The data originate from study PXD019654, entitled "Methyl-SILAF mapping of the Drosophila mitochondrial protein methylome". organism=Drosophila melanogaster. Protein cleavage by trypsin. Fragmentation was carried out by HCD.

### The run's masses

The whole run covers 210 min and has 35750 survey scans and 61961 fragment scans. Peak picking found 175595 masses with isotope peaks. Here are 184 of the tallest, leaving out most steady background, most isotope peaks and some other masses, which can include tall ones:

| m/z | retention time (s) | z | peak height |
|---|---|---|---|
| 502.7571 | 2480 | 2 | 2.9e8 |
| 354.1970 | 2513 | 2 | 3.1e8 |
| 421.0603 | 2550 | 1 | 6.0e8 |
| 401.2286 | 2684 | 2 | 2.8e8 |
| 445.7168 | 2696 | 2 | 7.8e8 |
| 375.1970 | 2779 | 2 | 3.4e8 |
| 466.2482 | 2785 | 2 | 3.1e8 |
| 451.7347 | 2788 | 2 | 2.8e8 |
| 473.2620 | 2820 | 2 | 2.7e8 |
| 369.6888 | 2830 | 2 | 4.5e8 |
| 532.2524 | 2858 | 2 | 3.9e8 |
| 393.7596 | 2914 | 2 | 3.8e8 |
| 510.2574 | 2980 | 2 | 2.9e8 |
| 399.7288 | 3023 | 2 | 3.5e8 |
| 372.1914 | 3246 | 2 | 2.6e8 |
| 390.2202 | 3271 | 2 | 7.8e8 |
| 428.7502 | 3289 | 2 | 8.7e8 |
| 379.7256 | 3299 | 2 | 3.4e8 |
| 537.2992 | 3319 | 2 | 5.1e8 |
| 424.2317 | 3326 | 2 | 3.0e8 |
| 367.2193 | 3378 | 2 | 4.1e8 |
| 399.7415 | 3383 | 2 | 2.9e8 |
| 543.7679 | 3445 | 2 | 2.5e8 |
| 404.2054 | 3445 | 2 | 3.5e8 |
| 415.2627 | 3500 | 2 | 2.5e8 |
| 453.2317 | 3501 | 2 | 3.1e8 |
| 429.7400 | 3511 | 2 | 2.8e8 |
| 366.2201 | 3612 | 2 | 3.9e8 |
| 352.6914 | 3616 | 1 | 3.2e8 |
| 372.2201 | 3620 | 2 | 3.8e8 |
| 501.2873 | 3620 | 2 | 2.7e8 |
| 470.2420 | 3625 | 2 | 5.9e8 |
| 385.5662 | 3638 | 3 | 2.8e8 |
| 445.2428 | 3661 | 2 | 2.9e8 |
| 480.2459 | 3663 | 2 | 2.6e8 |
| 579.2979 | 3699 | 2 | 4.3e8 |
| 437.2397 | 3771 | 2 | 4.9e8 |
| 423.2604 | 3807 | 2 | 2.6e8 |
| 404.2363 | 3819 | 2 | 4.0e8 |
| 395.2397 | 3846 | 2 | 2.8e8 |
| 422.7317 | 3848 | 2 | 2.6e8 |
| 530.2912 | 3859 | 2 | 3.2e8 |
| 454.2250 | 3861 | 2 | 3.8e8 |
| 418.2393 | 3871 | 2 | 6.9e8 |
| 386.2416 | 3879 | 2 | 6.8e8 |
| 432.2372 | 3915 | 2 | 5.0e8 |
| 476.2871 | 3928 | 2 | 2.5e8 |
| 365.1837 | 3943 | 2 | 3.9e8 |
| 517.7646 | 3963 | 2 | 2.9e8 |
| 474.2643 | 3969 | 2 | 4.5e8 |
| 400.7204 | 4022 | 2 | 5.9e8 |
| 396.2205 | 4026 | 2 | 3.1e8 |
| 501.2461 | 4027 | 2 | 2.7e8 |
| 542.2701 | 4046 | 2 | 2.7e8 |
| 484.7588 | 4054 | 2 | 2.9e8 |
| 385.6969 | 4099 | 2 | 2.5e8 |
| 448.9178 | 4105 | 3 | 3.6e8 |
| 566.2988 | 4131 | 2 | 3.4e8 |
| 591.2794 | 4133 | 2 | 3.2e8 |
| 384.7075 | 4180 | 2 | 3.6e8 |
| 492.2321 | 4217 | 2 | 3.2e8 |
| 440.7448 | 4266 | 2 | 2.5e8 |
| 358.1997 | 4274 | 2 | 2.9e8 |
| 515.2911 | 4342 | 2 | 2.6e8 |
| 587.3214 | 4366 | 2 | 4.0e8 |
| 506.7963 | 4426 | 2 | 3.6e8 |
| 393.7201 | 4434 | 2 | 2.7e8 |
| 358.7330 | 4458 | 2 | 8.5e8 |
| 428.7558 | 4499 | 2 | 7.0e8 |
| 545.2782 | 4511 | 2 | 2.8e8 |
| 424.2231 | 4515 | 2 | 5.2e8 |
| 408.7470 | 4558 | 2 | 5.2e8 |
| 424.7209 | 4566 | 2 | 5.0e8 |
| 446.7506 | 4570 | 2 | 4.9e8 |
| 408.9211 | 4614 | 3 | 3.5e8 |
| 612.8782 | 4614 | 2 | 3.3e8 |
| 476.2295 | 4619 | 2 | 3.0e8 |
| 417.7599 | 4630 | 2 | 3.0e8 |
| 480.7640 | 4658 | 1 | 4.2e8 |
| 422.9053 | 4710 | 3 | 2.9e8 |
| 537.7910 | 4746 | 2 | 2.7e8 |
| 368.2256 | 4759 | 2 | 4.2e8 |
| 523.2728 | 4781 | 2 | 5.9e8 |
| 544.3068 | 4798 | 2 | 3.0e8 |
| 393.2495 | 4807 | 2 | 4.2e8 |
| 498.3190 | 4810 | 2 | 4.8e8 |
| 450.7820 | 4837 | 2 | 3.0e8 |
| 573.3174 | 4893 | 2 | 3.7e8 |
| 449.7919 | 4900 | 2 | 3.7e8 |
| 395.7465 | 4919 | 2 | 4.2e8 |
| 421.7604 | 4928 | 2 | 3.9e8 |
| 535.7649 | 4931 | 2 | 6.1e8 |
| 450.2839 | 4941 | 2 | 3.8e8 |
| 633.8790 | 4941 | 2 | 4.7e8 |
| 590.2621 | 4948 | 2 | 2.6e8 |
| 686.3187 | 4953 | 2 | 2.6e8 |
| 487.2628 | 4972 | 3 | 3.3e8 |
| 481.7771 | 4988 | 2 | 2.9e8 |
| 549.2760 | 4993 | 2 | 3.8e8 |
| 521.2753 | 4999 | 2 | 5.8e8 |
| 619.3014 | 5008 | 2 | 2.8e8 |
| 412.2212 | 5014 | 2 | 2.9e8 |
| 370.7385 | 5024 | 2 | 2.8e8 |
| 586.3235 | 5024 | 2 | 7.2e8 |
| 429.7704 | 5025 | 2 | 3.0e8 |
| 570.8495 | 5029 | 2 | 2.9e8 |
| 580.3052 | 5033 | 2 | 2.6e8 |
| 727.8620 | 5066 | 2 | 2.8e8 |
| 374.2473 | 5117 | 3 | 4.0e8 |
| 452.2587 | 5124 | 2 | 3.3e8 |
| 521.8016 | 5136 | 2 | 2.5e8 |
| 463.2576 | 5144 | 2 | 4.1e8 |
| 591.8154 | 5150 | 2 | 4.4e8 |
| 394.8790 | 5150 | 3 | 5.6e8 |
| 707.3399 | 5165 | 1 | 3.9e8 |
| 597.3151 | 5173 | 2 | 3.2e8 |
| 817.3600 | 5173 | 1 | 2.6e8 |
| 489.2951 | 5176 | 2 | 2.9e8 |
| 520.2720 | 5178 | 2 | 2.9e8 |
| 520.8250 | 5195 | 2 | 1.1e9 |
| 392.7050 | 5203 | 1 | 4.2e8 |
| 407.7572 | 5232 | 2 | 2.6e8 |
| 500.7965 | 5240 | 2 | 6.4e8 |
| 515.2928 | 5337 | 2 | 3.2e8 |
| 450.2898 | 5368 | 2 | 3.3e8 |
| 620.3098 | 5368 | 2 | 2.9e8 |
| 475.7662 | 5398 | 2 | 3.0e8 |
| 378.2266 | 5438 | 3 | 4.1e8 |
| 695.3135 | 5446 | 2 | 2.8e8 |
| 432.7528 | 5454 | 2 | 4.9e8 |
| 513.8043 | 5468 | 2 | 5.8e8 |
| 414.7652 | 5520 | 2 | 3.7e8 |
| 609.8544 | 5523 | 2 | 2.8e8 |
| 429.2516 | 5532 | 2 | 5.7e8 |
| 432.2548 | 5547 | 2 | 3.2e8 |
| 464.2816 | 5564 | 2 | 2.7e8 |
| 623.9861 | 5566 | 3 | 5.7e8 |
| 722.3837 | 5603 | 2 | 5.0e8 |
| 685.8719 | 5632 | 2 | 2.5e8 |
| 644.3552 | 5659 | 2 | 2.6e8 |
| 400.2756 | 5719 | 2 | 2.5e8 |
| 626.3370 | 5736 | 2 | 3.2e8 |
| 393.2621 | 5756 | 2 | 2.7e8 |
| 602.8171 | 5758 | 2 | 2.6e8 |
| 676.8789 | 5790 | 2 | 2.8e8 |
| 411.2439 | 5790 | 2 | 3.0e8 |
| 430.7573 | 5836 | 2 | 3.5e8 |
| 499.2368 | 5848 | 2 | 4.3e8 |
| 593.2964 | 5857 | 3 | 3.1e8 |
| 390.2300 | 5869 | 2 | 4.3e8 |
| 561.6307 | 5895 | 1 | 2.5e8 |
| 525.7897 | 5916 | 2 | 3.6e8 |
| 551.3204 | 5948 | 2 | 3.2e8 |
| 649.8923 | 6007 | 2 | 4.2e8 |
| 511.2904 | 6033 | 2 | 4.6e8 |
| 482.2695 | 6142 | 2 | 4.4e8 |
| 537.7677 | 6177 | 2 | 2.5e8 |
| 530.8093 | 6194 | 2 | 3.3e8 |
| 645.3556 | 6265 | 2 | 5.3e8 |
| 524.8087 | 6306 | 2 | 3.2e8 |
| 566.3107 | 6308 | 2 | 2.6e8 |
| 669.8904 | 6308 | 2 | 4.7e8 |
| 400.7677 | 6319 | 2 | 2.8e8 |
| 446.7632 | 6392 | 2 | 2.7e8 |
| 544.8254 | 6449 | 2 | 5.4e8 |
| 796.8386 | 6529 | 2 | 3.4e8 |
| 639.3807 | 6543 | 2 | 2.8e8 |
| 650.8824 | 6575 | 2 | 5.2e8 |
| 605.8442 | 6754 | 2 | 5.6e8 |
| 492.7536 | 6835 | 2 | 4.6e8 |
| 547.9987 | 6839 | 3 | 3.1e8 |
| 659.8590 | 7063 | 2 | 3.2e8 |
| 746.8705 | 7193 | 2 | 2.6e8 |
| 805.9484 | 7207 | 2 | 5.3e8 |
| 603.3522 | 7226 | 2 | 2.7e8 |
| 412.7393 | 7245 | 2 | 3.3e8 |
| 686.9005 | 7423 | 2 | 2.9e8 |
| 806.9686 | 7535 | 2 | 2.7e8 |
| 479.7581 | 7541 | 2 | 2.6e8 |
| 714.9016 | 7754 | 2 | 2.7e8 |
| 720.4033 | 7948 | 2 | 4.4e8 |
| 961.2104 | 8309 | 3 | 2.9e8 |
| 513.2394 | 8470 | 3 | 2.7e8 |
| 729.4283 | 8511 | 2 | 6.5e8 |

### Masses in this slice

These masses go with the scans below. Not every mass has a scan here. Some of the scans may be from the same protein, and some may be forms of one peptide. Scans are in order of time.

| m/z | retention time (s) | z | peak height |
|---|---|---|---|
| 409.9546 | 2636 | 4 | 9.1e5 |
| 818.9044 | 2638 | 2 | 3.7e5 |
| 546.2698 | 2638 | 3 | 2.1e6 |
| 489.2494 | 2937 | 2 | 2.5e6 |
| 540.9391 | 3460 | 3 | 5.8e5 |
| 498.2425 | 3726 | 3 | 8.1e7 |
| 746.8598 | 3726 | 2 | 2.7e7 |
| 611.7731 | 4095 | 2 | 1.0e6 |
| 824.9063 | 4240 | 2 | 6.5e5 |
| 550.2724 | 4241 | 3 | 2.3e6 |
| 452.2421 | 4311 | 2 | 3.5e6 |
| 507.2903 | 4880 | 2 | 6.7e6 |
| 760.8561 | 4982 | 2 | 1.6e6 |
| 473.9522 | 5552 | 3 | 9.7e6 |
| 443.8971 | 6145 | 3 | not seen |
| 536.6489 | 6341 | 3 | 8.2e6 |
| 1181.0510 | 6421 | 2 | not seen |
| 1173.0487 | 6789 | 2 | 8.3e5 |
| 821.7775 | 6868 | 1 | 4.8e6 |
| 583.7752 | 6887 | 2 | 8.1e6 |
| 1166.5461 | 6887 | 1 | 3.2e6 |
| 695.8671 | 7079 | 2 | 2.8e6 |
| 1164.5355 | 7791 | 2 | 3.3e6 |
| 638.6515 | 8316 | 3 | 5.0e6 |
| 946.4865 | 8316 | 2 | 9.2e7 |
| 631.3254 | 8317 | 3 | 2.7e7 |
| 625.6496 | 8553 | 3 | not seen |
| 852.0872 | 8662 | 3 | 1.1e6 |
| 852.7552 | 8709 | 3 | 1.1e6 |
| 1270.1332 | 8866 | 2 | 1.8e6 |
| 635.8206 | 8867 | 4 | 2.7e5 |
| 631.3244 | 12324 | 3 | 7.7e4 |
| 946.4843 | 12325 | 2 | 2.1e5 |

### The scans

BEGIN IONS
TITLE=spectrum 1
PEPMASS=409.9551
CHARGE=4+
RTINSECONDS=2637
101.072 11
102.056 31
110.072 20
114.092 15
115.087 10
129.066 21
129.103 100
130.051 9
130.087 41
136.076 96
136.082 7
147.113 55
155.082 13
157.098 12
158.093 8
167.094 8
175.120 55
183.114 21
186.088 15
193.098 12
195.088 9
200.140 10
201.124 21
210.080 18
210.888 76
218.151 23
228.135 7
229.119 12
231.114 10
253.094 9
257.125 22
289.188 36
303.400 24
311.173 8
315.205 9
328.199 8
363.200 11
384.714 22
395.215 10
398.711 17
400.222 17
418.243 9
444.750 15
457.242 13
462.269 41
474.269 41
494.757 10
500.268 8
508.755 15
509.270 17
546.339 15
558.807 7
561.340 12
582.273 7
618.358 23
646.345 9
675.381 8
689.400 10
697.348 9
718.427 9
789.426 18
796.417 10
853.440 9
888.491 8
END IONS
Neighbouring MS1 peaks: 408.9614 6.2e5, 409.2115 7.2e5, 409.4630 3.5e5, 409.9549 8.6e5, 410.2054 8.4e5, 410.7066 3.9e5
Peak labels: 147.113 is y1 | 218.151 is y2 | 289.188 is y3 | 474.269 is y5 | 697.348 is b6 | 796.417 is b7 | 398.711 is b7 2+ | 508.755 is b9 2+ | 582.273 is b10 2+ | 129.103 is y1-H2O | 130.087 is y1-NH3 | 200.140 is y2-H2O | 201.124 is y2-NH3 | 400.222 is y4-NH3 | 457.242 is y5-NH3 | 257.125 is internal GQA | 101.072 is immonium Q | 110.072 is immonium H | 136.076 is immonium Y
Rank 1: KITHC[Carbamidomethyl]GVYGM[Oxidation]GQAAK (confidence 99%)
Further peaks fit a co-eluting peptide: VGGSSEVEVNEKKDR [z=4] - 157.098 is b2 | 175.120 is y1 | 418.243 is y3 | 546.339 is y4 | 675.381 is y5 | 789.426 is y6 | 888.491 is y7

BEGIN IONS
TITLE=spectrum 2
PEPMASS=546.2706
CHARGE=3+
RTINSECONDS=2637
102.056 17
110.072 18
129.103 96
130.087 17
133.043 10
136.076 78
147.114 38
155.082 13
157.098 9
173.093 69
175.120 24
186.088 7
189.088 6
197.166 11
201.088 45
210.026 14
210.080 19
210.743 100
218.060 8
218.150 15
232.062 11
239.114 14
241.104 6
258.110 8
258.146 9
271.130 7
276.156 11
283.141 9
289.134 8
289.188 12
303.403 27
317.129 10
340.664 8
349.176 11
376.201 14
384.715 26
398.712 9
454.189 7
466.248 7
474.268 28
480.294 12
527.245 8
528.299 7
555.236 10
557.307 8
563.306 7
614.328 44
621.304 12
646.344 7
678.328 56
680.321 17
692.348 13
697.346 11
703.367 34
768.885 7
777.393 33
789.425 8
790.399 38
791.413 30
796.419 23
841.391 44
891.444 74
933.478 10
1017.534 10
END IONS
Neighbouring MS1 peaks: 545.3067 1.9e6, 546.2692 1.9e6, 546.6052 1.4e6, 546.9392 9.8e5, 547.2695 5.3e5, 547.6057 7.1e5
Same neutral mass as scan 1, at another charge and at about the same time. Recurring here: that scan's b6, b7, b7 2+, y1, y2, y3 and y5.
Peak labels: 147.114 is y1 | 218.150 is y2 | 289.188 is y3 | 474.268 is y5 | 621.304 is y6 | 678.328 is y7 | 841.391 is y8 | 480.294 is b4 | 697.346 is b6 | 349.176 is b6 2+ | 796.419 is b7 | 398.712 is b7 2+ | 129.103 is y1-H2O | 130.087 is y1-NH3 | 557.307 is y6-CH4SO | 614.328 is y7-CH4SO | 777.393 is y8-CH4SO | 933.478 is y10-CH4SO | 680.321 is b6-NH3 | 340.664 is b6-NH3 2+ | 317.129 is internal C[Carbamidomethyl]GV | 454.189 is internal HC[Carbamidomethyl]GV | 110.072 is immonium H | 133.043 is immonium C(cam) | 136.076 is immonium Y
Rank 1: KITHC[Carbamidomethyl]GVYGM[Oxidation]GQAAK (confidence 99%)

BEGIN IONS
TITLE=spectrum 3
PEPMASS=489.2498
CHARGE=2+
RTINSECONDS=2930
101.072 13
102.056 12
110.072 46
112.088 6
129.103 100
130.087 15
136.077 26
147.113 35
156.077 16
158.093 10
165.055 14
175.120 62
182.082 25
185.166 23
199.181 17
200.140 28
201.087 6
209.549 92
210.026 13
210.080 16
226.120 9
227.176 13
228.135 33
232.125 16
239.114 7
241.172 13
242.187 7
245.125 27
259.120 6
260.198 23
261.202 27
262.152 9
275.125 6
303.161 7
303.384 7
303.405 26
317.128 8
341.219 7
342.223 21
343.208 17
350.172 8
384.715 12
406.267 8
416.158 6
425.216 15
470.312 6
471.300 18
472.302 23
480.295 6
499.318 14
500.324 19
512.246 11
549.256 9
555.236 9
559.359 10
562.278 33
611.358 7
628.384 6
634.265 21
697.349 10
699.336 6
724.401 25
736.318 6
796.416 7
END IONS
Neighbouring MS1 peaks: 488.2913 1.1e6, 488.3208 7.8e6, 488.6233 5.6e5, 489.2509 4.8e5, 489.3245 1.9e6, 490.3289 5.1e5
Peak labels: 182.082 is y1 | 736.318 is y6 | 242.187 is b2 | 480.295 is b4 | 697.349 is b6 | 796.416 is b7 | 110.072 is immonium H | 136.077 is immonium Y
Rank 1: KITHC[Carbamidomethyl]GVY (confidence 35%)

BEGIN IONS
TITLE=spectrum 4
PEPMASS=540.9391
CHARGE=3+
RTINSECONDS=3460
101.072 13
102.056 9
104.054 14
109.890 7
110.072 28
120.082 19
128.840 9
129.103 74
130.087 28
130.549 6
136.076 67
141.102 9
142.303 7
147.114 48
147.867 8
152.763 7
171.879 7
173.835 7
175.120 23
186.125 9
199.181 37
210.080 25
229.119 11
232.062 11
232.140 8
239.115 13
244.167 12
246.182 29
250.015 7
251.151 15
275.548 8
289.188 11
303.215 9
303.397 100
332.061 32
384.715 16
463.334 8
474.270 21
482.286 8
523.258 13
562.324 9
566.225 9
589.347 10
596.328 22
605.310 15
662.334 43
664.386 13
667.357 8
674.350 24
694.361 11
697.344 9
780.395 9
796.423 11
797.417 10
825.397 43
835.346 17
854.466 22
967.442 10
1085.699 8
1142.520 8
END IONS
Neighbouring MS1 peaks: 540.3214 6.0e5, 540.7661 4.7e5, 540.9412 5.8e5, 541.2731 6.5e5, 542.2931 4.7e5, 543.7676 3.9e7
Compared with scan 2, the neutral mass is about 15.99 Da lighter. Shared peaks include scan 2's b6, b7, y1, y3 and y5. Moved by the same mass: that scan's y6 to 605.310, y7 to 662.334, y8 to 825.397.
Peak labels: 147.114 is y1 | 289.188 is y3 | 474.270 is y5 | 605.310 is y6 | 662.334 is y7 | 825.397 is y8 | 697.344 is b6 | 796.423 is b7 | 129.103 is y1-H2O | 130.087 is y1-NH3 | 232.140 is b4-NH3 2+ | 101.072 is immonium Q | 104.054 is immonium M | 110.072 is immonium H | 136.076 is immonium Y
Rank 1: KITHC[Carbamidomethyl]GVYGMGQAAK (confidence 99%)

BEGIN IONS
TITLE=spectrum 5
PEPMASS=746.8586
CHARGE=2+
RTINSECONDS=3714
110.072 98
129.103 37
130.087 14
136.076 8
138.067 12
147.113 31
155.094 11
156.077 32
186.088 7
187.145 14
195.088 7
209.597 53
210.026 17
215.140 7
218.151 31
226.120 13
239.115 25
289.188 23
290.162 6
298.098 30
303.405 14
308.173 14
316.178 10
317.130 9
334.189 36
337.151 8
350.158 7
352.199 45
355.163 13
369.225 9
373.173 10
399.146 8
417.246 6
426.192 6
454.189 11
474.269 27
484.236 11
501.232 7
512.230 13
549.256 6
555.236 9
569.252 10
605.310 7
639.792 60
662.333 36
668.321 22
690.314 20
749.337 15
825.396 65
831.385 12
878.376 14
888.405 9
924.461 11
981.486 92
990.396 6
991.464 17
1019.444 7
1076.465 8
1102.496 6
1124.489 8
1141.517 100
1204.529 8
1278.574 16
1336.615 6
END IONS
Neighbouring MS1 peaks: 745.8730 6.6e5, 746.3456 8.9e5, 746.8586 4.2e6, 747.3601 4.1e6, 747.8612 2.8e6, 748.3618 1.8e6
Against scan 4, this peptide measures about 128.09 Da lighter. Recurring here: scan 4's y1, y3, y5, y6, y7 and y8. Shifted by that mass: scan 4's b6 to 569.252 (b5 here), b7 to 668.321 (b6 here).
Peak labels: 147.113 is y1 | 218.151 is y2 | 289.188 is y3 | 417.246 is y4 | 474.269 is y5 | 605.310 is y6 | 662.333 is y7 | 825.396 is y8 | 924.461 is y9 | 981.486 is y10 | 1141.517 is y11 | 1278.574 is y12 | 639.792 is y12 2+ | 690.314 is y13 2+ | 215.140 is b2 | 352.199 is b3 | 512.230 is b4 | 569.252 is b5 | 668.321 is b6 | 831.385 is b7 | 888.405 is b8 | 1019.444 is b9 | 1076.465 is b10 | 1204.529 is b11 | 129.103 is y1-H2O | 130.087 is y1-NH3 | 1124.489 is y11-NH3 | 334.189 is b3-H2O | 187.145 is a2 | 484.236 is a4 | 186.088 is internal GQ | 239.115 is internal TH | 298.098 is internal HC[Carbamidomethyl] | 317.130 is internal C[Carbamidomethyl]GV | 399.146 is internal THC[Carbamidomethyl] | 454.189 is internal HC[Carbamidomethyl]GV | 110.072 is immonium H | 136.076 is immonium Y
Rank 1: ITHC[Carbamidomethyl]GVYGMGQAAK (confidence 99%)

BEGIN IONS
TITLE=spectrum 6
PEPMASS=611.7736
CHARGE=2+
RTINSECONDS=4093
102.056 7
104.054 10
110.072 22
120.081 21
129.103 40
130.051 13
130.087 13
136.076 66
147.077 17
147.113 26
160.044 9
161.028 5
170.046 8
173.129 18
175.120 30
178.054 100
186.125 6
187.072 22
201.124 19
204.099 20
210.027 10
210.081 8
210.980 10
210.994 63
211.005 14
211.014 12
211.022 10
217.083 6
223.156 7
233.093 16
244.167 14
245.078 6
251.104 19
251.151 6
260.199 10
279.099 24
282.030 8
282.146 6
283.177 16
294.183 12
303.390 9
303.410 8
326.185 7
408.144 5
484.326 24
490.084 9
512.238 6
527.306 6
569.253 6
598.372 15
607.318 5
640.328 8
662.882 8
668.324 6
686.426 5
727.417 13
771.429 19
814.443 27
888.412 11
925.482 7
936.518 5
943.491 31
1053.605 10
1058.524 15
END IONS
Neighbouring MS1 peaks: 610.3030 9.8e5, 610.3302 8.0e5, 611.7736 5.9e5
Relative to scan 5, the neutral mass is about 270.17 Da lighter. The peaks in common include scan 5's b4, b5, b6 and b8. Moved by the same mass: that scan's y4 to 147.077 (y1 here), y5 to 204.099 (y2 here).
Peak labels: 147.077 is y1 | 204.099 is y2 | 512.238 is b4 | 569.253 is b5 | 668.324 is b6 | 888.412 is b8 | 130.051 is y1-NH3 | 187.072 is y2-NH3 | 640.328 is a6 | 104.054 is immonium M | 110.072 is immonium H | 136.076 is immonium Y
Rank 1: ITHC[Carbamidomethyl]GVYGMGQ (confidence 90%)

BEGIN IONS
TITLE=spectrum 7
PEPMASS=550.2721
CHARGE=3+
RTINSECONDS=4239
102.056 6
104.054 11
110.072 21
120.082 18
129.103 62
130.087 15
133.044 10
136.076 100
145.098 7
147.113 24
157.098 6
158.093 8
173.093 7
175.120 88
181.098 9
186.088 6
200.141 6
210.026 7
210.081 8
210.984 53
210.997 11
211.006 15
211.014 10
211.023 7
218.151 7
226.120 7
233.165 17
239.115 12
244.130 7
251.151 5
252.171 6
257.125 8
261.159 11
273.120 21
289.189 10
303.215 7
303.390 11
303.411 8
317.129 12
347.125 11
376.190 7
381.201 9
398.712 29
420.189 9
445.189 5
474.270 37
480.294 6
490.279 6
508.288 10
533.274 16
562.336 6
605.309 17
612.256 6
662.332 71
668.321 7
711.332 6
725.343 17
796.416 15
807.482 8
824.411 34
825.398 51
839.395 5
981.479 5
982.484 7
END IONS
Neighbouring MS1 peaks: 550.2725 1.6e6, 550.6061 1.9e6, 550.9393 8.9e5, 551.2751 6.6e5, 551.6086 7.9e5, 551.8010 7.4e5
Against scan 4, the neutral mass is about 28.00 Da heavier. Shared peaks include that scan's y1, y3, y5, y6, y7 and y8. Moved by the same mass: scan 4's b6 to 725.343, b7 to 824.411.
Peak labels: 147.113 is y1 | 218.151 is y2 | 289.189 is y3 | 145.098 is y3 2+ | 474.270 is y5 | 605.309 is y6 | 662.332 is y7 | 825.398 is y8 | 981.479 is y10 | 157.098 is b1 | 508.288 is b4 | 668.321 is b5 | 725.343 is b6 | 824.411 is b7 | 130.087 is y1-NH3 | 200.141 is y2-H2O | 252.171 is b2-H2O | 490.279 is b4-H2O | 129.103 is a1 | 480.294 is a4 | 796.416 is a7 | 158.093 is internal GQ-CO | 186.088 is internal GQ | 239.115 is internal TH | 257.125 is internal GQA | 317.129 is internal C[Carbamidomethyl]GV | 104.054 is immonium M | 110.072 is immonium H | 133.044 is immonium C(cam) | 136.076 is immonium Y | 982.484 is y10 iso1
Rank 1: [Formyl]-KITHC[Carbamidomethyl]GVYGMGQAAK (confidence 85%)

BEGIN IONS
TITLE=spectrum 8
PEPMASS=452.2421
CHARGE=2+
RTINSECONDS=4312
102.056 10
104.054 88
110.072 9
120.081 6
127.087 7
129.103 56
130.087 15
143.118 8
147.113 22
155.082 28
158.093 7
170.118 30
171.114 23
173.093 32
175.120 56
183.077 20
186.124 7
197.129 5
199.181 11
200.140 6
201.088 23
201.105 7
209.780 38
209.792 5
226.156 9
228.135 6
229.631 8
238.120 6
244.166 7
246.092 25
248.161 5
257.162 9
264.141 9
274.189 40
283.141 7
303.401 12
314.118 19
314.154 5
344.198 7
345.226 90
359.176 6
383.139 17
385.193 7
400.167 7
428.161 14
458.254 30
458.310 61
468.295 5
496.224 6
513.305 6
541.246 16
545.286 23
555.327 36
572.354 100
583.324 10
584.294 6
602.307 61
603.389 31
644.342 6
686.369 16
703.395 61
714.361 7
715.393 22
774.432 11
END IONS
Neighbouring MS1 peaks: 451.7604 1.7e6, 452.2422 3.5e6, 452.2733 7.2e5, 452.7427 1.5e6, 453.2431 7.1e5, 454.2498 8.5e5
Peak labels: 175.120 is y1 | 274.189 is y2 | 345.226 is y3 | 458.310 is y4 | 572.354 is y5 | 703.395 is y6 | 774.432 is y7 | 201.088 is b2 | 158.093 is y1-NH3 | 257.162 is y2-NH3 | 555.327 is y5-NH3 | 686.369 is y6-NH3 | 183.077 is b2-H2O | 314.118 is b3-H2O | 428.161 is b4-H2O | 541.246 is b5-H2O | 102.056 is a1 | 173.093 is a2 | 143.118 is internal AV-CO | 171.114 is internal AV | 200.140 is internal NL-CO | 228.135 is internal NL | 246.092 is internal MN | 359.176 is internal MNL | 104.054 is immonium M
Rank 1: EAMNLAVR (confidence 99%)

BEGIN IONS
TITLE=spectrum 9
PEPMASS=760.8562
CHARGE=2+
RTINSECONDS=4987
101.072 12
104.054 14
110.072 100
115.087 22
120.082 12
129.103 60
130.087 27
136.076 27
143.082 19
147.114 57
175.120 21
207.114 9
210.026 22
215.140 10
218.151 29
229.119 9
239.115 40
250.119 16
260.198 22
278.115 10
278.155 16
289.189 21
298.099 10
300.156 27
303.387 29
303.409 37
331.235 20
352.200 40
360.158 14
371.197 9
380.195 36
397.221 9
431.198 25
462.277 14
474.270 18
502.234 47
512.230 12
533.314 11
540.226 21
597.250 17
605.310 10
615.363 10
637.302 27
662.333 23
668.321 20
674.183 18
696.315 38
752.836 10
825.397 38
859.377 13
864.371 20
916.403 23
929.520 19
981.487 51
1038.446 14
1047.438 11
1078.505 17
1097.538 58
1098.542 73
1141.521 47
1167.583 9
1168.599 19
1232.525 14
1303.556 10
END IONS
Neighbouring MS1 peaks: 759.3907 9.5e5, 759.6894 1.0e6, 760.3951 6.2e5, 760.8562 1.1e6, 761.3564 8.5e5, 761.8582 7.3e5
Compared with scan 5, this peptide measures about 28.00 Da heavier. The peaks in common include scan 5's y2, y3, y5, y6, y7, y8, y10 and y11. Moved by the same mass: that scan's b3 to 380.195, b4 to 540.226, b5 to 597.250, b6 to 696.315, b7 to 859.377.
Peak labels: 147.114 is y1 | 218.151 is y2 | 289.189 is y3 | 474.270 is y5 | 605.310 is y6 | 662.333 is y7 | 825.397 is y8 | 981.487 is y10 | 1141.521 is y11 | 380.195 is b3 | 540.226 is b4 | 597.250 is b5 | 696.315 is b6 | 859.377 is b7 | 916.403 is b8 | 1047.438 is b9 | 1232.525 is b11 | 1303.556 is b12 | 129.103 is y1-H2O | 130.087 is y1-NH3 | 215.140 is a2 | 352.200 is a3 | 512.230 is a4 | 668.321 is a6 | 115.087 is internal AA-CO | 143.082 is internal AA | 239.115 is internal TH | 298.099 is internal HC[Carbamidomethyl] | 101.072 is immonium Q | 104.054 is immonium M | 110.072 is immonium H | 136.076 is immonium Y
Rank 1: [Formyl]-ITHC[Carbamidomethyl]GVYGMGQAAK (confidence 55%)

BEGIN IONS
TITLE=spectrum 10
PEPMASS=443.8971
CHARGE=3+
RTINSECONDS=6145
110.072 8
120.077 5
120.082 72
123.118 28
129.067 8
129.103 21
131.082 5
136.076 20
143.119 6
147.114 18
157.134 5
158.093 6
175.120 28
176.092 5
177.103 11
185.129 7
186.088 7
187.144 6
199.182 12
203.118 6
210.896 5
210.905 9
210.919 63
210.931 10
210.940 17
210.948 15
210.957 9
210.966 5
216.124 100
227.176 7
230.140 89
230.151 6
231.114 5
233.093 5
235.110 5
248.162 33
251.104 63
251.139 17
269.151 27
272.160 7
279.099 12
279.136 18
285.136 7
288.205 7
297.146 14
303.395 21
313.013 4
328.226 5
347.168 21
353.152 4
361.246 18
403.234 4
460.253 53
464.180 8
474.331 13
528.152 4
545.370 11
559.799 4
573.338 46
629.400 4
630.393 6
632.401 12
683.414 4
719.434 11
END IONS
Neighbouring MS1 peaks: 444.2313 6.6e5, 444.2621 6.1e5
Peak labels: 147.114 is y1 | 248.162 is y2 | 361.246 is y3 | 474.331 is y4 | 545.370 is y5 | 632.401 is y6 | 719.434 is y7 | 279.099 is b2 | 464.180 is b5 | 129.103 is y1-H2O | 230.151 is y2-H2O | 251.104 is a2 | 186.088 is internal AGG | 272.160 is internal SAL | 328.226 is internal LIT | 120.082 is immonium F | 136.076 is immonium Y
Rank 1: DYAGGFSSALITK (confidence 99%)

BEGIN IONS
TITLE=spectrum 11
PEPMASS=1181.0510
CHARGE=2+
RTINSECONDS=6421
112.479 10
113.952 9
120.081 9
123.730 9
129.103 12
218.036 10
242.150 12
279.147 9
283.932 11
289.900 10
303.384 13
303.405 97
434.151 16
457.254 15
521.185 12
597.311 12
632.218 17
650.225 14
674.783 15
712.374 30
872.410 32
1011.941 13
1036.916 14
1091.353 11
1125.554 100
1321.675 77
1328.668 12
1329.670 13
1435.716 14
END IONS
Peak labels: 457.254 is y4 | 712.374 is y7 | 872.410 is y8 | 1125.554 is y11 | 1321.675 is y13 | 1435.716 is y14 | 434.151 is b3 | 521.185 is b4 | 650.225 is b5 | 597.311 is y6-H2O | 632.218 is b5-H2O
Rank 1: C[Carbamidomethyl]W[Oxidation]ASEIYNPVPGVC[Carbamidomethyl]PSAPANR (confidence 40%)

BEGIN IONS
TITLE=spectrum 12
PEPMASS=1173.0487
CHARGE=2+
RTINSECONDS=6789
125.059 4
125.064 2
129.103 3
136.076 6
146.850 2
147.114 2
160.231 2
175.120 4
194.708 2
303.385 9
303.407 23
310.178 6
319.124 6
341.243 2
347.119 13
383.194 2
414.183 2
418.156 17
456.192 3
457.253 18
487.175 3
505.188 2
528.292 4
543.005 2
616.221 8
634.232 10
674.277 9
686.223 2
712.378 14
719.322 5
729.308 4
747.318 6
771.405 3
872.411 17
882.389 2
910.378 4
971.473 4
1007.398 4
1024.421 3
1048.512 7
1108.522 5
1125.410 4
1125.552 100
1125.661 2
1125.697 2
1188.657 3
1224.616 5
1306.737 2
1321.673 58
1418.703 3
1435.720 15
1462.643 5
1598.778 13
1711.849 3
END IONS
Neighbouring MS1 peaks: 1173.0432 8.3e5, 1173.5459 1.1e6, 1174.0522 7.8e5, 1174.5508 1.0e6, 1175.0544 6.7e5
Peak labels: 175.120 is y1 | 457.253 is y4 | 528.292 is y5 | 712.378 is y7 | 872.411 is y8 | 971.473 is y9 | 1125.552 is y11 | 1224.616 is y12 | 1321.673 is y13 | 1435.720 is y14 | 1598.778 is y15 | 1711.849 is y16 | 347.119 is b2 | 418.156 is b3 | 505.188 is b4 | 634.232 is b5 | 747.318 is b6 | 910.378 is b7 | 1024.421 is b8 | 1108.522 is y11-NH3 | 1418.703 is y14-NH3 | 487.175 is b4-H2O | 616.221 is b5-H2O | 729.308 is b6-H2O | 1007.398 is b8-NH3 | 319.124 is a2 | 719.322 is a6 | 882.389 is a7 | 414.183 is internal PGVC[Carbamidomethyl] | 136.076 is immonium Y
Rank 1: C[Carbamidomethyl]WASEIYNPVPGVC[Carbamidomethyl]PSAPANR (confidence 99%)

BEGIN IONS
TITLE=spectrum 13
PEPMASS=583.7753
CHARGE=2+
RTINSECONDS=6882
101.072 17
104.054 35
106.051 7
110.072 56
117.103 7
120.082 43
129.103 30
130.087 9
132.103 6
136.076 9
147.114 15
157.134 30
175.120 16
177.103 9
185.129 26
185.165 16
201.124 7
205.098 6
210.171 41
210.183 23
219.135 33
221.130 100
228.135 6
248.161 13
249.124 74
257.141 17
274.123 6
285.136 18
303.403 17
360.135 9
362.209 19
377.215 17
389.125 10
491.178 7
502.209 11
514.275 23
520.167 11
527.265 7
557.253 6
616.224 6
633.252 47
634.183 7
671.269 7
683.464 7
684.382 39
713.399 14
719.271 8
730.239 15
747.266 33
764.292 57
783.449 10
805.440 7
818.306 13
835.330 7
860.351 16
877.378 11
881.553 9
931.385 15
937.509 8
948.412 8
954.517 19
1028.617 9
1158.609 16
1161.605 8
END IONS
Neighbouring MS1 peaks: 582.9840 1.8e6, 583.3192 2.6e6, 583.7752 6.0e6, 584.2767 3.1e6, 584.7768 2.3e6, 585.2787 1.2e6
Peak labels: 106.051 is y1 | 219.135 is y2 | 274.123 is b2 | 502.209 is b4 | 633.252 is b5 | 764.292 is b6 | 877.378 is b7 | 948.412 is b8 | 201.124 is y2-H2O | 616.224 is b5-NH3 | 747.266 is b6-NH3 | 860.351 is b7-NH3 | 931.385 is b8-NH3 | 360.135 is internal NNM | 389.125 is internal C[Carbamidomethyl]NN | 491.178 is internal NNMM | 520.167 is internal C[Carbamidomethyl]NNM | 104.054 is immonium M
Rank 1: LC[Carbamidomethyl]NNMMLAIS (confidence 99%)

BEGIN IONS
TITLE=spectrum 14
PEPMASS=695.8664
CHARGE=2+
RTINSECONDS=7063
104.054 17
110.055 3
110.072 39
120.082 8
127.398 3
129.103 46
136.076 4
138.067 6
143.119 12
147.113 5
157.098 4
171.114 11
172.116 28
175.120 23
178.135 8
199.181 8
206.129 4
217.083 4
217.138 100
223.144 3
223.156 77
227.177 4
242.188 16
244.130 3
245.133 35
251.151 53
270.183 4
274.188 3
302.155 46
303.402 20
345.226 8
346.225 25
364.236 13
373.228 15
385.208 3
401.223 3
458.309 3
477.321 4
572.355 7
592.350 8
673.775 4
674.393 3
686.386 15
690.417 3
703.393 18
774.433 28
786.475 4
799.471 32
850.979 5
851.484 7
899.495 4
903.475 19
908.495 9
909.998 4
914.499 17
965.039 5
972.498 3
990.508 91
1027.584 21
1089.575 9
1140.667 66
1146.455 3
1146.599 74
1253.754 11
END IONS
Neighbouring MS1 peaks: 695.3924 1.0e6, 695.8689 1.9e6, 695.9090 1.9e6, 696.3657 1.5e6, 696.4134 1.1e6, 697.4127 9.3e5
Relative to scan 8, this peptide measures about 487.25 Da heavier. Recurring here: that scan's y1, y2, y3, y4, y5, y6 and y7.
Peak labels: 175.120 is y1 | 274.188 is y2 | 345.226 is y3 | 458.309 is y4 | 572.355 is y5 | 703.393 is y6 | 774.433 is y7 | 903.475 is y8 | 990.508 is y9 | 1089.575 is y10 | 1146.599 is y11 | 245.133 is b2 | 302.155 is b3 | 401.223 is b4 | 972.498 is y9-H2O | 217.138 is a2 | 373.228 is a4 | 129.103 is internal GV-CO | 143.119 is internal IG-CO | 157.098 is internal GV | 171.114 is internal IG | 217.083 is internal SE | 244.130 is internal GVS | 270.183 is internal IGV | 104.054 is immonium M
Rank 1: MIGVSEAMNLAVR (confidence 99%)

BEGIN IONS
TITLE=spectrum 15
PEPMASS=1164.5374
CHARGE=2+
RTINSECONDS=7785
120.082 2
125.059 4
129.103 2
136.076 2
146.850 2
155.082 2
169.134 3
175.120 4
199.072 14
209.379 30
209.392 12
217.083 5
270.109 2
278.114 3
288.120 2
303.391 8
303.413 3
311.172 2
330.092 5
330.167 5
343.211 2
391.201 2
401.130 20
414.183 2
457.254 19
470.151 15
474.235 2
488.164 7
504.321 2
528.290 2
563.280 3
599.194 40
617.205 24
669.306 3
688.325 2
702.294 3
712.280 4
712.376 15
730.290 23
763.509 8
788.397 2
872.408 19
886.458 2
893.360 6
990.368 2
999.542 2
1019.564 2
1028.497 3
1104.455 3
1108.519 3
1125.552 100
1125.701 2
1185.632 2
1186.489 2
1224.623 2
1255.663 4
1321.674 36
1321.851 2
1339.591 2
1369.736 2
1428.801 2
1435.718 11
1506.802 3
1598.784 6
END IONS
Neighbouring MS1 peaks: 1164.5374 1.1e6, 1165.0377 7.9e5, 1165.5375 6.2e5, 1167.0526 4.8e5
Against scan 12, the neutral mass is about 17.02 Da lighter. Shared peaks include that scan's y5, y7, y8, y11, y12, y13, y14 and y15. Shifted by that mass: that scan's b2 to 330.092, b3 to 401.130, b4 to 488.164, b5 to 617.205, b6 to 730.290.
Peak labels: 175.120 is y1 | 457.254 is y4 | 528.290 is y5 | 712.376 is y7 | 872.408 is y8 | 1028.497 is y10 | 1125.552 is y11 | 563.280 is y11 2+ | 1224.623 is y12 | 1321.674 is y13 | 1435.718 is y14 | 1598.784 is y15 | 330.092 is b2 | 401.130 is b3 | 488.164 is b4 | 617.205 is b5 | 730.290 is b6 | 893.360 is b7 | 1104.455 is b9 | 1108.519 is y11-NH3 | 470.151 is b4-H2O | 599.194 is b5-H2O | 712.280 is b6-H2O | 990.368 is b8-NH3 | 1186.489 is b10-NH3 | 1339.591 is b12-H2O | 702.294 is a6 | 155.082 is internal PG | 199.072 is internal SE-H2O | 217.083 is internal SE | 270.109 is internal ASE-H2O | 278.114 is internal YN | 288.120 is internal ASE | 311.172 is internal NPV | 330.167 is internal SEI | 391.201 is internal IYN | 414.183 is internal PGVC[Carbamidomethyl] | 474.235 is internal YNPV | 136.076 is immonium Y
Rank 1: C[Pyro-carbamidomethyl]WASEIYNPVPGVC[Carbamidomethyl]PSAPANR (confidence 75%)

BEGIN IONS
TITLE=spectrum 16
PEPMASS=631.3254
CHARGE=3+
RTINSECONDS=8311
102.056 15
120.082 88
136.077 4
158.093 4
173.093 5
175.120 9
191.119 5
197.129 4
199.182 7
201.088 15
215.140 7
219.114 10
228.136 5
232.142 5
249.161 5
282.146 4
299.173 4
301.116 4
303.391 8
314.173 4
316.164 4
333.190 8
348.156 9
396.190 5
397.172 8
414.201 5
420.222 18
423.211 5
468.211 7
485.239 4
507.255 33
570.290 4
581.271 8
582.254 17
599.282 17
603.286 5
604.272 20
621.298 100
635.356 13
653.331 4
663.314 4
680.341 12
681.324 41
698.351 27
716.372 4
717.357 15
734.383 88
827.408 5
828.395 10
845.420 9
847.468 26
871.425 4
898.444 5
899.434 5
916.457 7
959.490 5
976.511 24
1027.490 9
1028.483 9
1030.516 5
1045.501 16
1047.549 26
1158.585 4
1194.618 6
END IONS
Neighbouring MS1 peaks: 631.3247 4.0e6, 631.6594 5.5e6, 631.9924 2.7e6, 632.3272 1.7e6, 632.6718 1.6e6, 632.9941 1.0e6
Peak labels: 175.120 is y1 | 232.142 is y2 | 333.190 is y3 | 420.222 is y4 | 507.255 is y5 | 621.298 is y6 | 734.383 is y7 | 847.468 is y8 | 976.511 is y9 | 1047.549 is y10 | 1194.618 is y11 | 299.173 is b3 | 414.201 is b4 | 485.239 is b5 | 599.282 is b6 | 698.351 is b7 | 845.420 is b8 | 916.457 is b9 | 1045.501 is b10 | 1158.585 is b11 | 316.164 is y3-NH3 | 603.286 is y6-H2O | 604.272 is y6-NH3 | 716.372 is y7-H2O | 717.357 is y7-NH3 | 959.490 is y9-NH3 | 1030.516 is y10-NH3 | 282.146 is b3-NH3 | 396.190 is b4-H2O | 397.172 is b4-NH3 | 468.211 is b5-NH3 | 581.271 is b6-H2O | 582.254 is b6-NH3 | 680.341 is b7-H2O | 681.324 is b7-NH3 | 827.408 is b8-H2O | 828.395 is b8-NH3 | 898.444 is b9-H2O | 899.434 is b9-NH3 | 1027.490 is b10-H2O | 1028.483 is b10-NH3 | 158.093 is a2 | 173.093 is internal AE-CO | 191.119 is internal FA-CO | 201.088 is internal AE | 219.114 is internal FA | 228.136 is internal IN | 301.116 is internal DAN | 314.173 is internal AEI | 348.156 is internal FAE | 102.056 is immonium E | 120.082 is immonium F
Rank 1: QGLDANVFAEIINSSTGR (confidence 99%)

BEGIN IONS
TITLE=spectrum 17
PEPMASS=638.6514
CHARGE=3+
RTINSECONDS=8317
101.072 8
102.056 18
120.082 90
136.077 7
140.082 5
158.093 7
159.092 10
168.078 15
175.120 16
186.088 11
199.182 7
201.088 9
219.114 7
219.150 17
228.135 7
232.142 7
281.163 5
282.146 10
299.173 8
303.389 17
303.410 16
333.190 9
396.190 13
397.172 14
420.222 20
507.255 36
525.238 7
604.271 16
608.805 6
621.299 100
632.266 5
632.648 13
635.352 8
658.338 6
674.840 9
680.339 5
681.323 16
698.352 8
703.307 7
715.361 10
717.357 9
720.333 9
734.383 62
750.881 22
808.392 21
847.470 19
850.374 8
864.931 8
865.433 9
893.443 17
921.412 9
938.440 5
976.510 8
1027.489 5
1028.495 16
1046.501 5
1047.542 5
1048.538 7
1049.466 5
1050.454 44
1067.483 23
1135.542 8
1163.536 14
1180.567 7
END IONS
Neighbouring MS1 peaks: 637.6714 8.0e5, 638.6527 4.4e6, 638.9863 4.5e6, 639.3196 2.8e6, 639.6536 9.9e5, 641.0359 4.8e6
Peak labels: no assignments
Rank 1: no confident match

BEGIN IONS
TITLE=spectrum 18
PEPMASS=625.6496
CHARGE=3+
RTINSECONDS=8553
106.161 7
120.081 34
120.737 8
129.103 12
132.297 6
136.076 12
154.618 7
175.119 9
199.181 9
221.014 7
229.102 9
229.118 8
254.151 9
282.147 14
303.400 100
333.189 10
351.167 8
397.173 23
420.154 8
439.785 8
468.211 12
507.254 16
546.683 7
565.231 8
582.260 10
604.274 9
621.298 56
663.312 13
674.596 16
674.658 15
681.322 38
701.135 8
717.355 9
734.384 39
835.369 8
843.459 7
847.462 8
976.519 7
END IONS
Compared with scan 16, this peptide measures about 17.03 Da lighter. Recurring here: that scan's y1, y3, y5, y6, y7, y8 and y9. Shifted by that mass: that scan's b3 to 282.147, b4 to 397.173, b5 to 468.211, b6 to 582.260, b7 to 681.322.
Peak labels: 175.119 is y1 | 333.189 is y3 | 507.254 is y5 | 621.298 is y6 | 734.384 is y7 | 847.462 is y8 | 976.519 is y9 | 282.147 is b3 | 397.173 is b4 | 468.211 is b5 | 582.260 is b6 | 681.322 is b7 | 604.274 is y6-NH3 | 717.355 is y7-NH3 | 565.231 is b6-NH3 | 663.312 is b7-H2O | 254.151 is a3 | 229.118 is internal LD | 120.081 is immonium F
Rank 1: [Gln->pyro-Glu]-QGLDANVFAEIINSSTGR (confidence 99%)

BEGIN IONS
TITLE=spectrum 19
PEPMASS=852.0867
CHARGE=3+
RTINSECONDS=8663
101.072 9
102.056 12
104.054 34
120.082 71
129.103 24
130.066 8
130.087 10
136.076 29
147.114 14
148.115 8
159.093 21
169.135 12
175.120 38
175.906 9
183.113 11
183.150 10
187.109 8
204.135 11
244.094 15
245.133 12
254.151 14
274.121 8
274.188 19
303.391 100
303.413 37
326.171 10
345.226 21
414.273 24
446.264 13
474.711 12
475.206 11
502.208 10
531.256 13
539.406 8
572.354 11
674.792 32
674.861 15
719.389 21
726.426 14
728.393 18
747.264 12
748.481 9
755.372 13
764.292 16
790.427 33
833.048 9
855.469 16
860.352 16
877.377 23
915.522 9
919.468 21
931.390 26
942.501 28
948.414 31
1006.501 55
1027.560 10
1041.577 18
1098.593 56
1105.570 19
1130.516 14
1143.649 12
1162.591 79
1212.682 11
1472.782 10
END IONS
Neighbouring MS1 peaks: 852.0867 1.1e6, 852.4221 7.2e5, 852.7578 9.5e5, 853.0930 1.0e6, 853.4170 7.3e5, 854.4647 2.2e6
Relative to scan 14, the neutral mass is about 1163.52 Da heavier. Recurring here: scan 14's y1, y2, y3 and y5.
Peak labels: 175.120 is y1 | 274.188 is y2 | 345.226 is y3 | 572.354 is y5 | 719.389 is y6 | 790.427 is y7 | 919.468 is y8 | 1006.501 is y9 | 1105.570 is y10 | 1162.591 is y11 | 274.121 is b2 | 502.208 is b4 | 764.292 is b6 | 877.377 is b7 | 948.414 is b8 | 726.426 is y7-CH4SO | 855.469 is y8-CH4SO | 942.501 is y9-CH4SO | 1041.577 is y10-CH4SO | 1098.593 is y11-CH4SO | 747.264 is b6-NH3 | 860.352 is b7-NH3 | 931.390 is b8-NH3 | 1130.516 is b10-H2O | 102.056 is immonium E | 104.054 is immonium M
Rank 1: LC[Carbamidomethyl]NNMMLAISMIGVSEAM[Oxidation]NLAVR (confidence 99%)

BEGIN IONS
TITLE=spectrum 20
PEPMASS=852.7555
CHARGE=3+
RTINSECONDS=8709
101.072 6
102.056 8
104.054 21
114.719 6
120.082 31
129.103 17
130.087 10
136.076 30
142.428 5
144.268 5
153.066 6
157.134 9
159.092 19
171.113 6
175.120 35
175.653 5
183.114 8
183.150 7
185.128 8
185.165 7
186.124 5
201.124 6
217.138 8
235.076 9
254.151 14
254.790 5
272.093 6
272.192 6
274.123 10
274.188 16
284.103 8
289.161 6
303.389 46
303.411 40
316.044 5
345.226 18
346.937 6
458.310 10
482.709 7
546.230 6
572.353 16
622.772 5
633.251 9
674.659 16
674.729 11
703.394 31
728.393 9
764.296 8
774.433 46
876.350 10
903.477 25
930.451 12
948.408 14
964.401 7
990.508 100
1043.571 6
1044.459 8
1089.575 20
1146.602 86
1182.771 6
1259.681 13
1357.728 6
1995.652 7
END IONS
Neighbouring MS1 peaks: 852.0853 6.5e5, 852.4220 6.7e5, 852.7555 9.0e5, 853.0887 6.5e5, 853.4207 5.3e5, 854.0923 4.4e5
Peak labels: 175.120 is y1 | 274.188 is y2 | 345.226 is y3 | 458.310 is y4 | 572.353 is y5 | 703.394 is y6 | 774.433 is y7 | 903.477 is y8 | 990.508 is y9 | 1089.575 is y10 | 1146.602 is y11 | 1259.681 is y12 | 274.123 is b2 | 633.251 is b5 | 764.296 is b6 | 948.408 is b8 | 157.134 is internal LA-CO | 171.113 is internal IG | 183.114 is internal IS-H2O | 185.128 is internal LA | 201.124 is internal IS | 235.076 is internal SM[Oxidation] | 102.056 is immonium E | 104.054 is immonium M
Rank 1: LC[Carbamidomethyl]NNMMLAISM[Oxidation]IGVSEAMNLAVR via the M+2 peak (confidence 80%); LC[Carbamidomethyl]NNMM[Oxidation]LAISMIGVSEAMNLAVR via the M+2 peak (confidence 15%)
The site of the modification is ambiguous.

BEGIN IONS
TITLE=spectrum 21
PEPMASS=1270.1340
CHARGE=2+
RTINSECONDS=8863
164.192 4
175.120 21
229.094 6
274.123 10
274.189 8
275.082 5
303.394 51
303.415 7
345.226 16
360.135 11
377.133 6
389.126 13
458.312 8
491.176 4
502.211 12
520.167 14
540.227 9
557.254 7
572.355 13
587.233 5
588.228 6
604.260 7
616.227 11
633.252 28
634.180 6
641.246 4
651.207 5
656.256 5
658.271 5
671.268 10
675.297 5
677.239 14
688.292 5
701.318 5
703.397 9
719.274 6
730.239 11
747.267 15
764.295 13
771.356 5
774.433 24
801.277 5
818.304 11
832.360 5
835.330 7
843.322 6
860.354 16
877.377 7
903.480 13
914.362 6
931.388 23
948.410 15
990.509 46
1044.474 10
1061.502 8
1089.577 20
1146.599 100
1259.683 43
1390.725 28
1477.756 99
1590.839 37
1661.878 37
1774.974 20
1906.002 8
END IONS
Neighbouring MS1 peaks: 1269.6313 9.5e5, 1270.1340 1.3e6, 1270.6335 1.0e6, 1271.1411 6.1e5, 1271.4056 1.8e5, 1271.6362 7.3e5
Peak labels: 175.120 is y1 | 274.189 is y2 | 345.226 is y3 | 458.312 is y4 | 572.355 is y5 | 703.397 is y6 | 774.433 is y7 | 903.480 is y8 | 990.509 is y9 | 1089.577 is y10 | 1146.599 is y11 | 1259.683 is y12 | 1390.725 is y13 | 1477.756 is y14 | 1590.839 is y15 | 1661.878 is y16 | 1774.974 is y17 | 1906.002 is y18 | 274.123 is b2 | 502.211 is b4 | 633.252 is b5 | 764.295 is b6 | 877.377 is b7 | 948.410 is b8 | 1061.502 is b9 | 616.227 is b5-NH3 | 747.267 is b6-NH3 | 860.354 is b7-NH3 | 931.388 is b8-NH3 | 1044.474 is b9-NH3 | 229.094 is internal NN | 275.082 is internal C[Carbamidomethyl]N | 360.135 is internal NNM | 377.133 is internal NMM | 389.126 is internal C[Carbamidomethyl]NN | 491.176 is internal NNMM | 520.167 is internal C[Carbamidomethyl]NNM
Rank 1: LC[Carbamidomethyl]NNMMLAISMIGVSEAMNLAVR via the M+1 peak (confidence 99%)

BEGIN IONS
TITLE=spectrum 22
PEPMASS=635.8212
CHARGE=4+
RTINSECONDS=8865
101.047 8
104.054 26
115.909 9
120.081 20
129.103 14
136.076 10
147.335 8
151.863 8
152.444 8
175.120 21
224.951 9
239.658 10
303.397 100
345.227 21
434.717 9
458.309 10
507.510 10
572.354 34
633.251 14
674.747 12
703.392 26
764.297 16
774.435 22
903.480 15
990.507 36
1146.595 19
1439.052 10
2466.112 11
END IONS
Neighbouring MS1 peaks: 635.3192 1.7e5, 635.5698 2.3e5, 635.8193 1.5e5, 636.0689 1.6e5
Peak labels: 175.120 is y1 | 345.227 is y3 | 458.309 is y4 | 572.354 is y5 | 703.392 is y6 | 774.435 is y7 | 903.480 is y8 | 990.507 is y9 | 1146.595 is y11 | 633.251 is b5 | 764.297 is b6 | 104.054 is immonium M
Rank 1: LC[Carbamidomethyl]NNMMLAISMIGVSEAMNLAVR via the M+2 peak (confidence 99%)

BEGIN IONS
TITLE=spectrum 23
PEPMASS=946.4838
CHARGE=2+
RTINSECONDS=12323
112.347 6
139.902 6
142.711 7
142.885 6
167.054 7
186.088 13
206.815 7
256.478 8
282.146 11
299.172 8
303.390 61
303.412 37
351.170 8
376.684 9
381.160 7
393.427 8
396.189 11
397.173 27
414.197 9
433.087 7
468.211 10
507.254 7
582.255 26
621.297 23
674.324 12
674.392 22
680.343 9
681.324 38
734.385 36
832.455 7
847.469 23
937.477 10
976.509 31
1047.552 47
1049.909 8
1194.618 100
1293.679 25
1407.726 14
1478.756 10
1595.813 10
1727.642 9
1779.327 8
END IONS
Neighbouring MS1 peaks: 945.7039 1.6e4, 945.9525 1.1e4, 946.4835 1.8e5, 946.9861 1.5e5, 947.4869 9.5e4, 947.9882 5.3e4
Same neutral mass as scan 16, at another charge, but 67 min later. Shared peaks include scan 16's b4, y5, y6, y7, y8, y9, y10 and y11.
Peak labels: 507.254 is y5 | 621.297 is y6 | 734.385 is y7 | 847.469 is y8 | 976.509 is y9 | 1047.552 is y10 | 1194.618 is y11 | 1293.679 is y12 | 1407.726 is y13 | 1478.756 is y14 | 186.088 is b2 | 299.172 is b3 | 414.197 is b4 | 282.146 is b3-NH3 | 396.189 is b4-H2O | 397.173 is b4-NH3 | 468.211 is b5-NH3 | 582.255 is b6-NH3 | 680.343 is b7-H2O | 681.324 is b7-NH3 | 937.477 is precursor-H2O 2+
Rank 1: QGLDANVFAEIINSSTGR (confidence 99%)

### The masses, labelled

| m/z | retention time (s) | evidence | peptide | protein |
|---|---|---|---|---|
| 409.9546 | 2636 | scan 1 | KITHC[Carbamidomethyl]GVYGM[Oxidation]GQAAK | Hibadh |
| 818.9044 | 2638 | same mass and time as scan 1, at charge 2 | KITHC[Carbamidomethyl]GVYGM[Oxidation]GQAAK | Hibadh |
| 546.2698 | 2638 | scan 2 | KITHC[Carbamidomethyl]GVYGM[Oxidation]GQAAK | Hibadh |
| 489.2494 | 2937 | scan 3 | KITHC[Carbamidomethyl]GVY (only a guess) | Hibadh, if the peptide is right |
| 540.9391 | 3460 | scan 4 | KITHC[Carbamidomethyl]GVYGMGQAAK | Hibadh |
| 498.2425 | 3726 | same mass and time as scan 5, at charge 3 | ITHC[Carbamidomethyl]GVYGMGQAAK | Hibadh |
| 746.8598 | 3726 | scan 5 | ITHC[Carbamidomethyl]GVYGMGQAAK | Hibadh |
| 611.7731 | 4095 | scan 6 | ITHC[Carbamidomethyl]GVYGMGQ | Hibadh |
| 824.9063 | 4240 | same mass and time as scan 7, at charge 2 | [Formyl]-KITHC[Carbamidomethyl]GVYGMGQAAK | Hibadh |
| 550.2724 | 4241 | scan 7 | [Formyl]-KITHC[Carbamidomethyl]GVYGMGQAAK | Hibadh |
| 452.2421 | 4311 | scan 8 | EAMNLAVR | Hibadh |
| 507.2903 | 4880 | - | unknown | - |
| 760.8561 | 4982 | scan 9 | [Formyl]-ITHC[Carbamidomethyl]GVYGMGQAAK (uncertain) | Hibadh, if the peptide is right |
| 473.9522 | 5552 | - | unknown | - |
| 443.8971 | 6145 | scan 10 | DYAGGFSSALITK | Hibadh |
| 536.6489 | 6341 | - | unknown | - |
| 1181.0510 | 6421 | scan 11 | C[Carbamidomethyl]W[Oxidation]ASEIYNPVPGVC[Carbamidomethyl]PSAPANR (only a guess) | Hibadh, if the peptide is right |
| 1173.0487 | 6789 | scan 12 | C[Carbamidomethyl]WASEIYNPVPGVC[Carbamidomethyl]PSAPANR | Hibadh |
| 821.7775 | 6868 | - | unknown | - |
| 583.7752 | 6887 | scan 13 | LC[Carbamidomethyl]NNMMLAIS | Hibadh |
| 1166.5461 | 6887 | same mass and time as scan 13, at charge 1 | LC[Carbamidomethyl]NNMMLAIS | Hibadh |
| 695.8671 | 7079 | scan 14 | MIGVSEAMNLAVR | Hibadh |
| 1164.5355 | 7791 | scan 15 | C[Pyro-carbamidomethyl]WASEIYNPVPGVC[Carbamidomethyl]PSAPANR (uncertain) | Hibadh, if the peptide is right |
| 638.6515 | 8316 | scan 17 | unknown | - |
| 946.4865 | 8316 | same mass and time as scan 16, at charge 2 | QGLDANVFAEIINSSTGR | Hibadh |
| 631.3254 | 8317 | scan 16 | QGLDANVFAEIINSSTGR | Hibadh |
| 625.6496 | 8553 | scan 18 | [Gln->pyro-Glu]-QGLDANVFAEIINSSTGR | Hibadh |
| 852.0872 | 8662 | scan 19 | LC[Carbamidomethyl]NNMMLAISMIGVSEAM[Oxidation]NLAVR | Hibadh |
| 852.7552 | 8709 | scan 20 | LC[Carbamidomethyl]NNMMLAISM[Oxidation]IGVSEAMNLAVR via the M+2 peak (site uncertain) | Hibadh |
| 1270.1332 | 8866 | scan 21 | LC[Carbamidomethyl]NNMMLAISMIGVSEAMNLAVR via the M+1 peak | Hibadh |
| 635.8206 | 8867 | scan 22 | LC[Carbamidomethyl]NNMMLAISMIGVSEAMNLAVR via the M+2 peak | Hibadh |
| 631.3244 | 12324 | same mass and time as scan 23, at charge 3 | QGLDANVFAEIINSSTGR | Hibadh |
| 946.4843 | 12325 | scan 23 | QGLDANVFAEIINSSTGR | Hibadh |

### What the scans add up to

- Scans 1, 2, 4, 5, 6, 7, 8, 10, 12, 13, 14, 16, 18, 19, 20, 21, 22 and 23: 10 peptides of 3-hydroxyisobutyrate dehydrogenase, mitochondrial (Hibadh, Q9V8M5). These scans cover residues 182-271 of its 324 residues. Scans 3, 9, 11 and 15 may belong here too.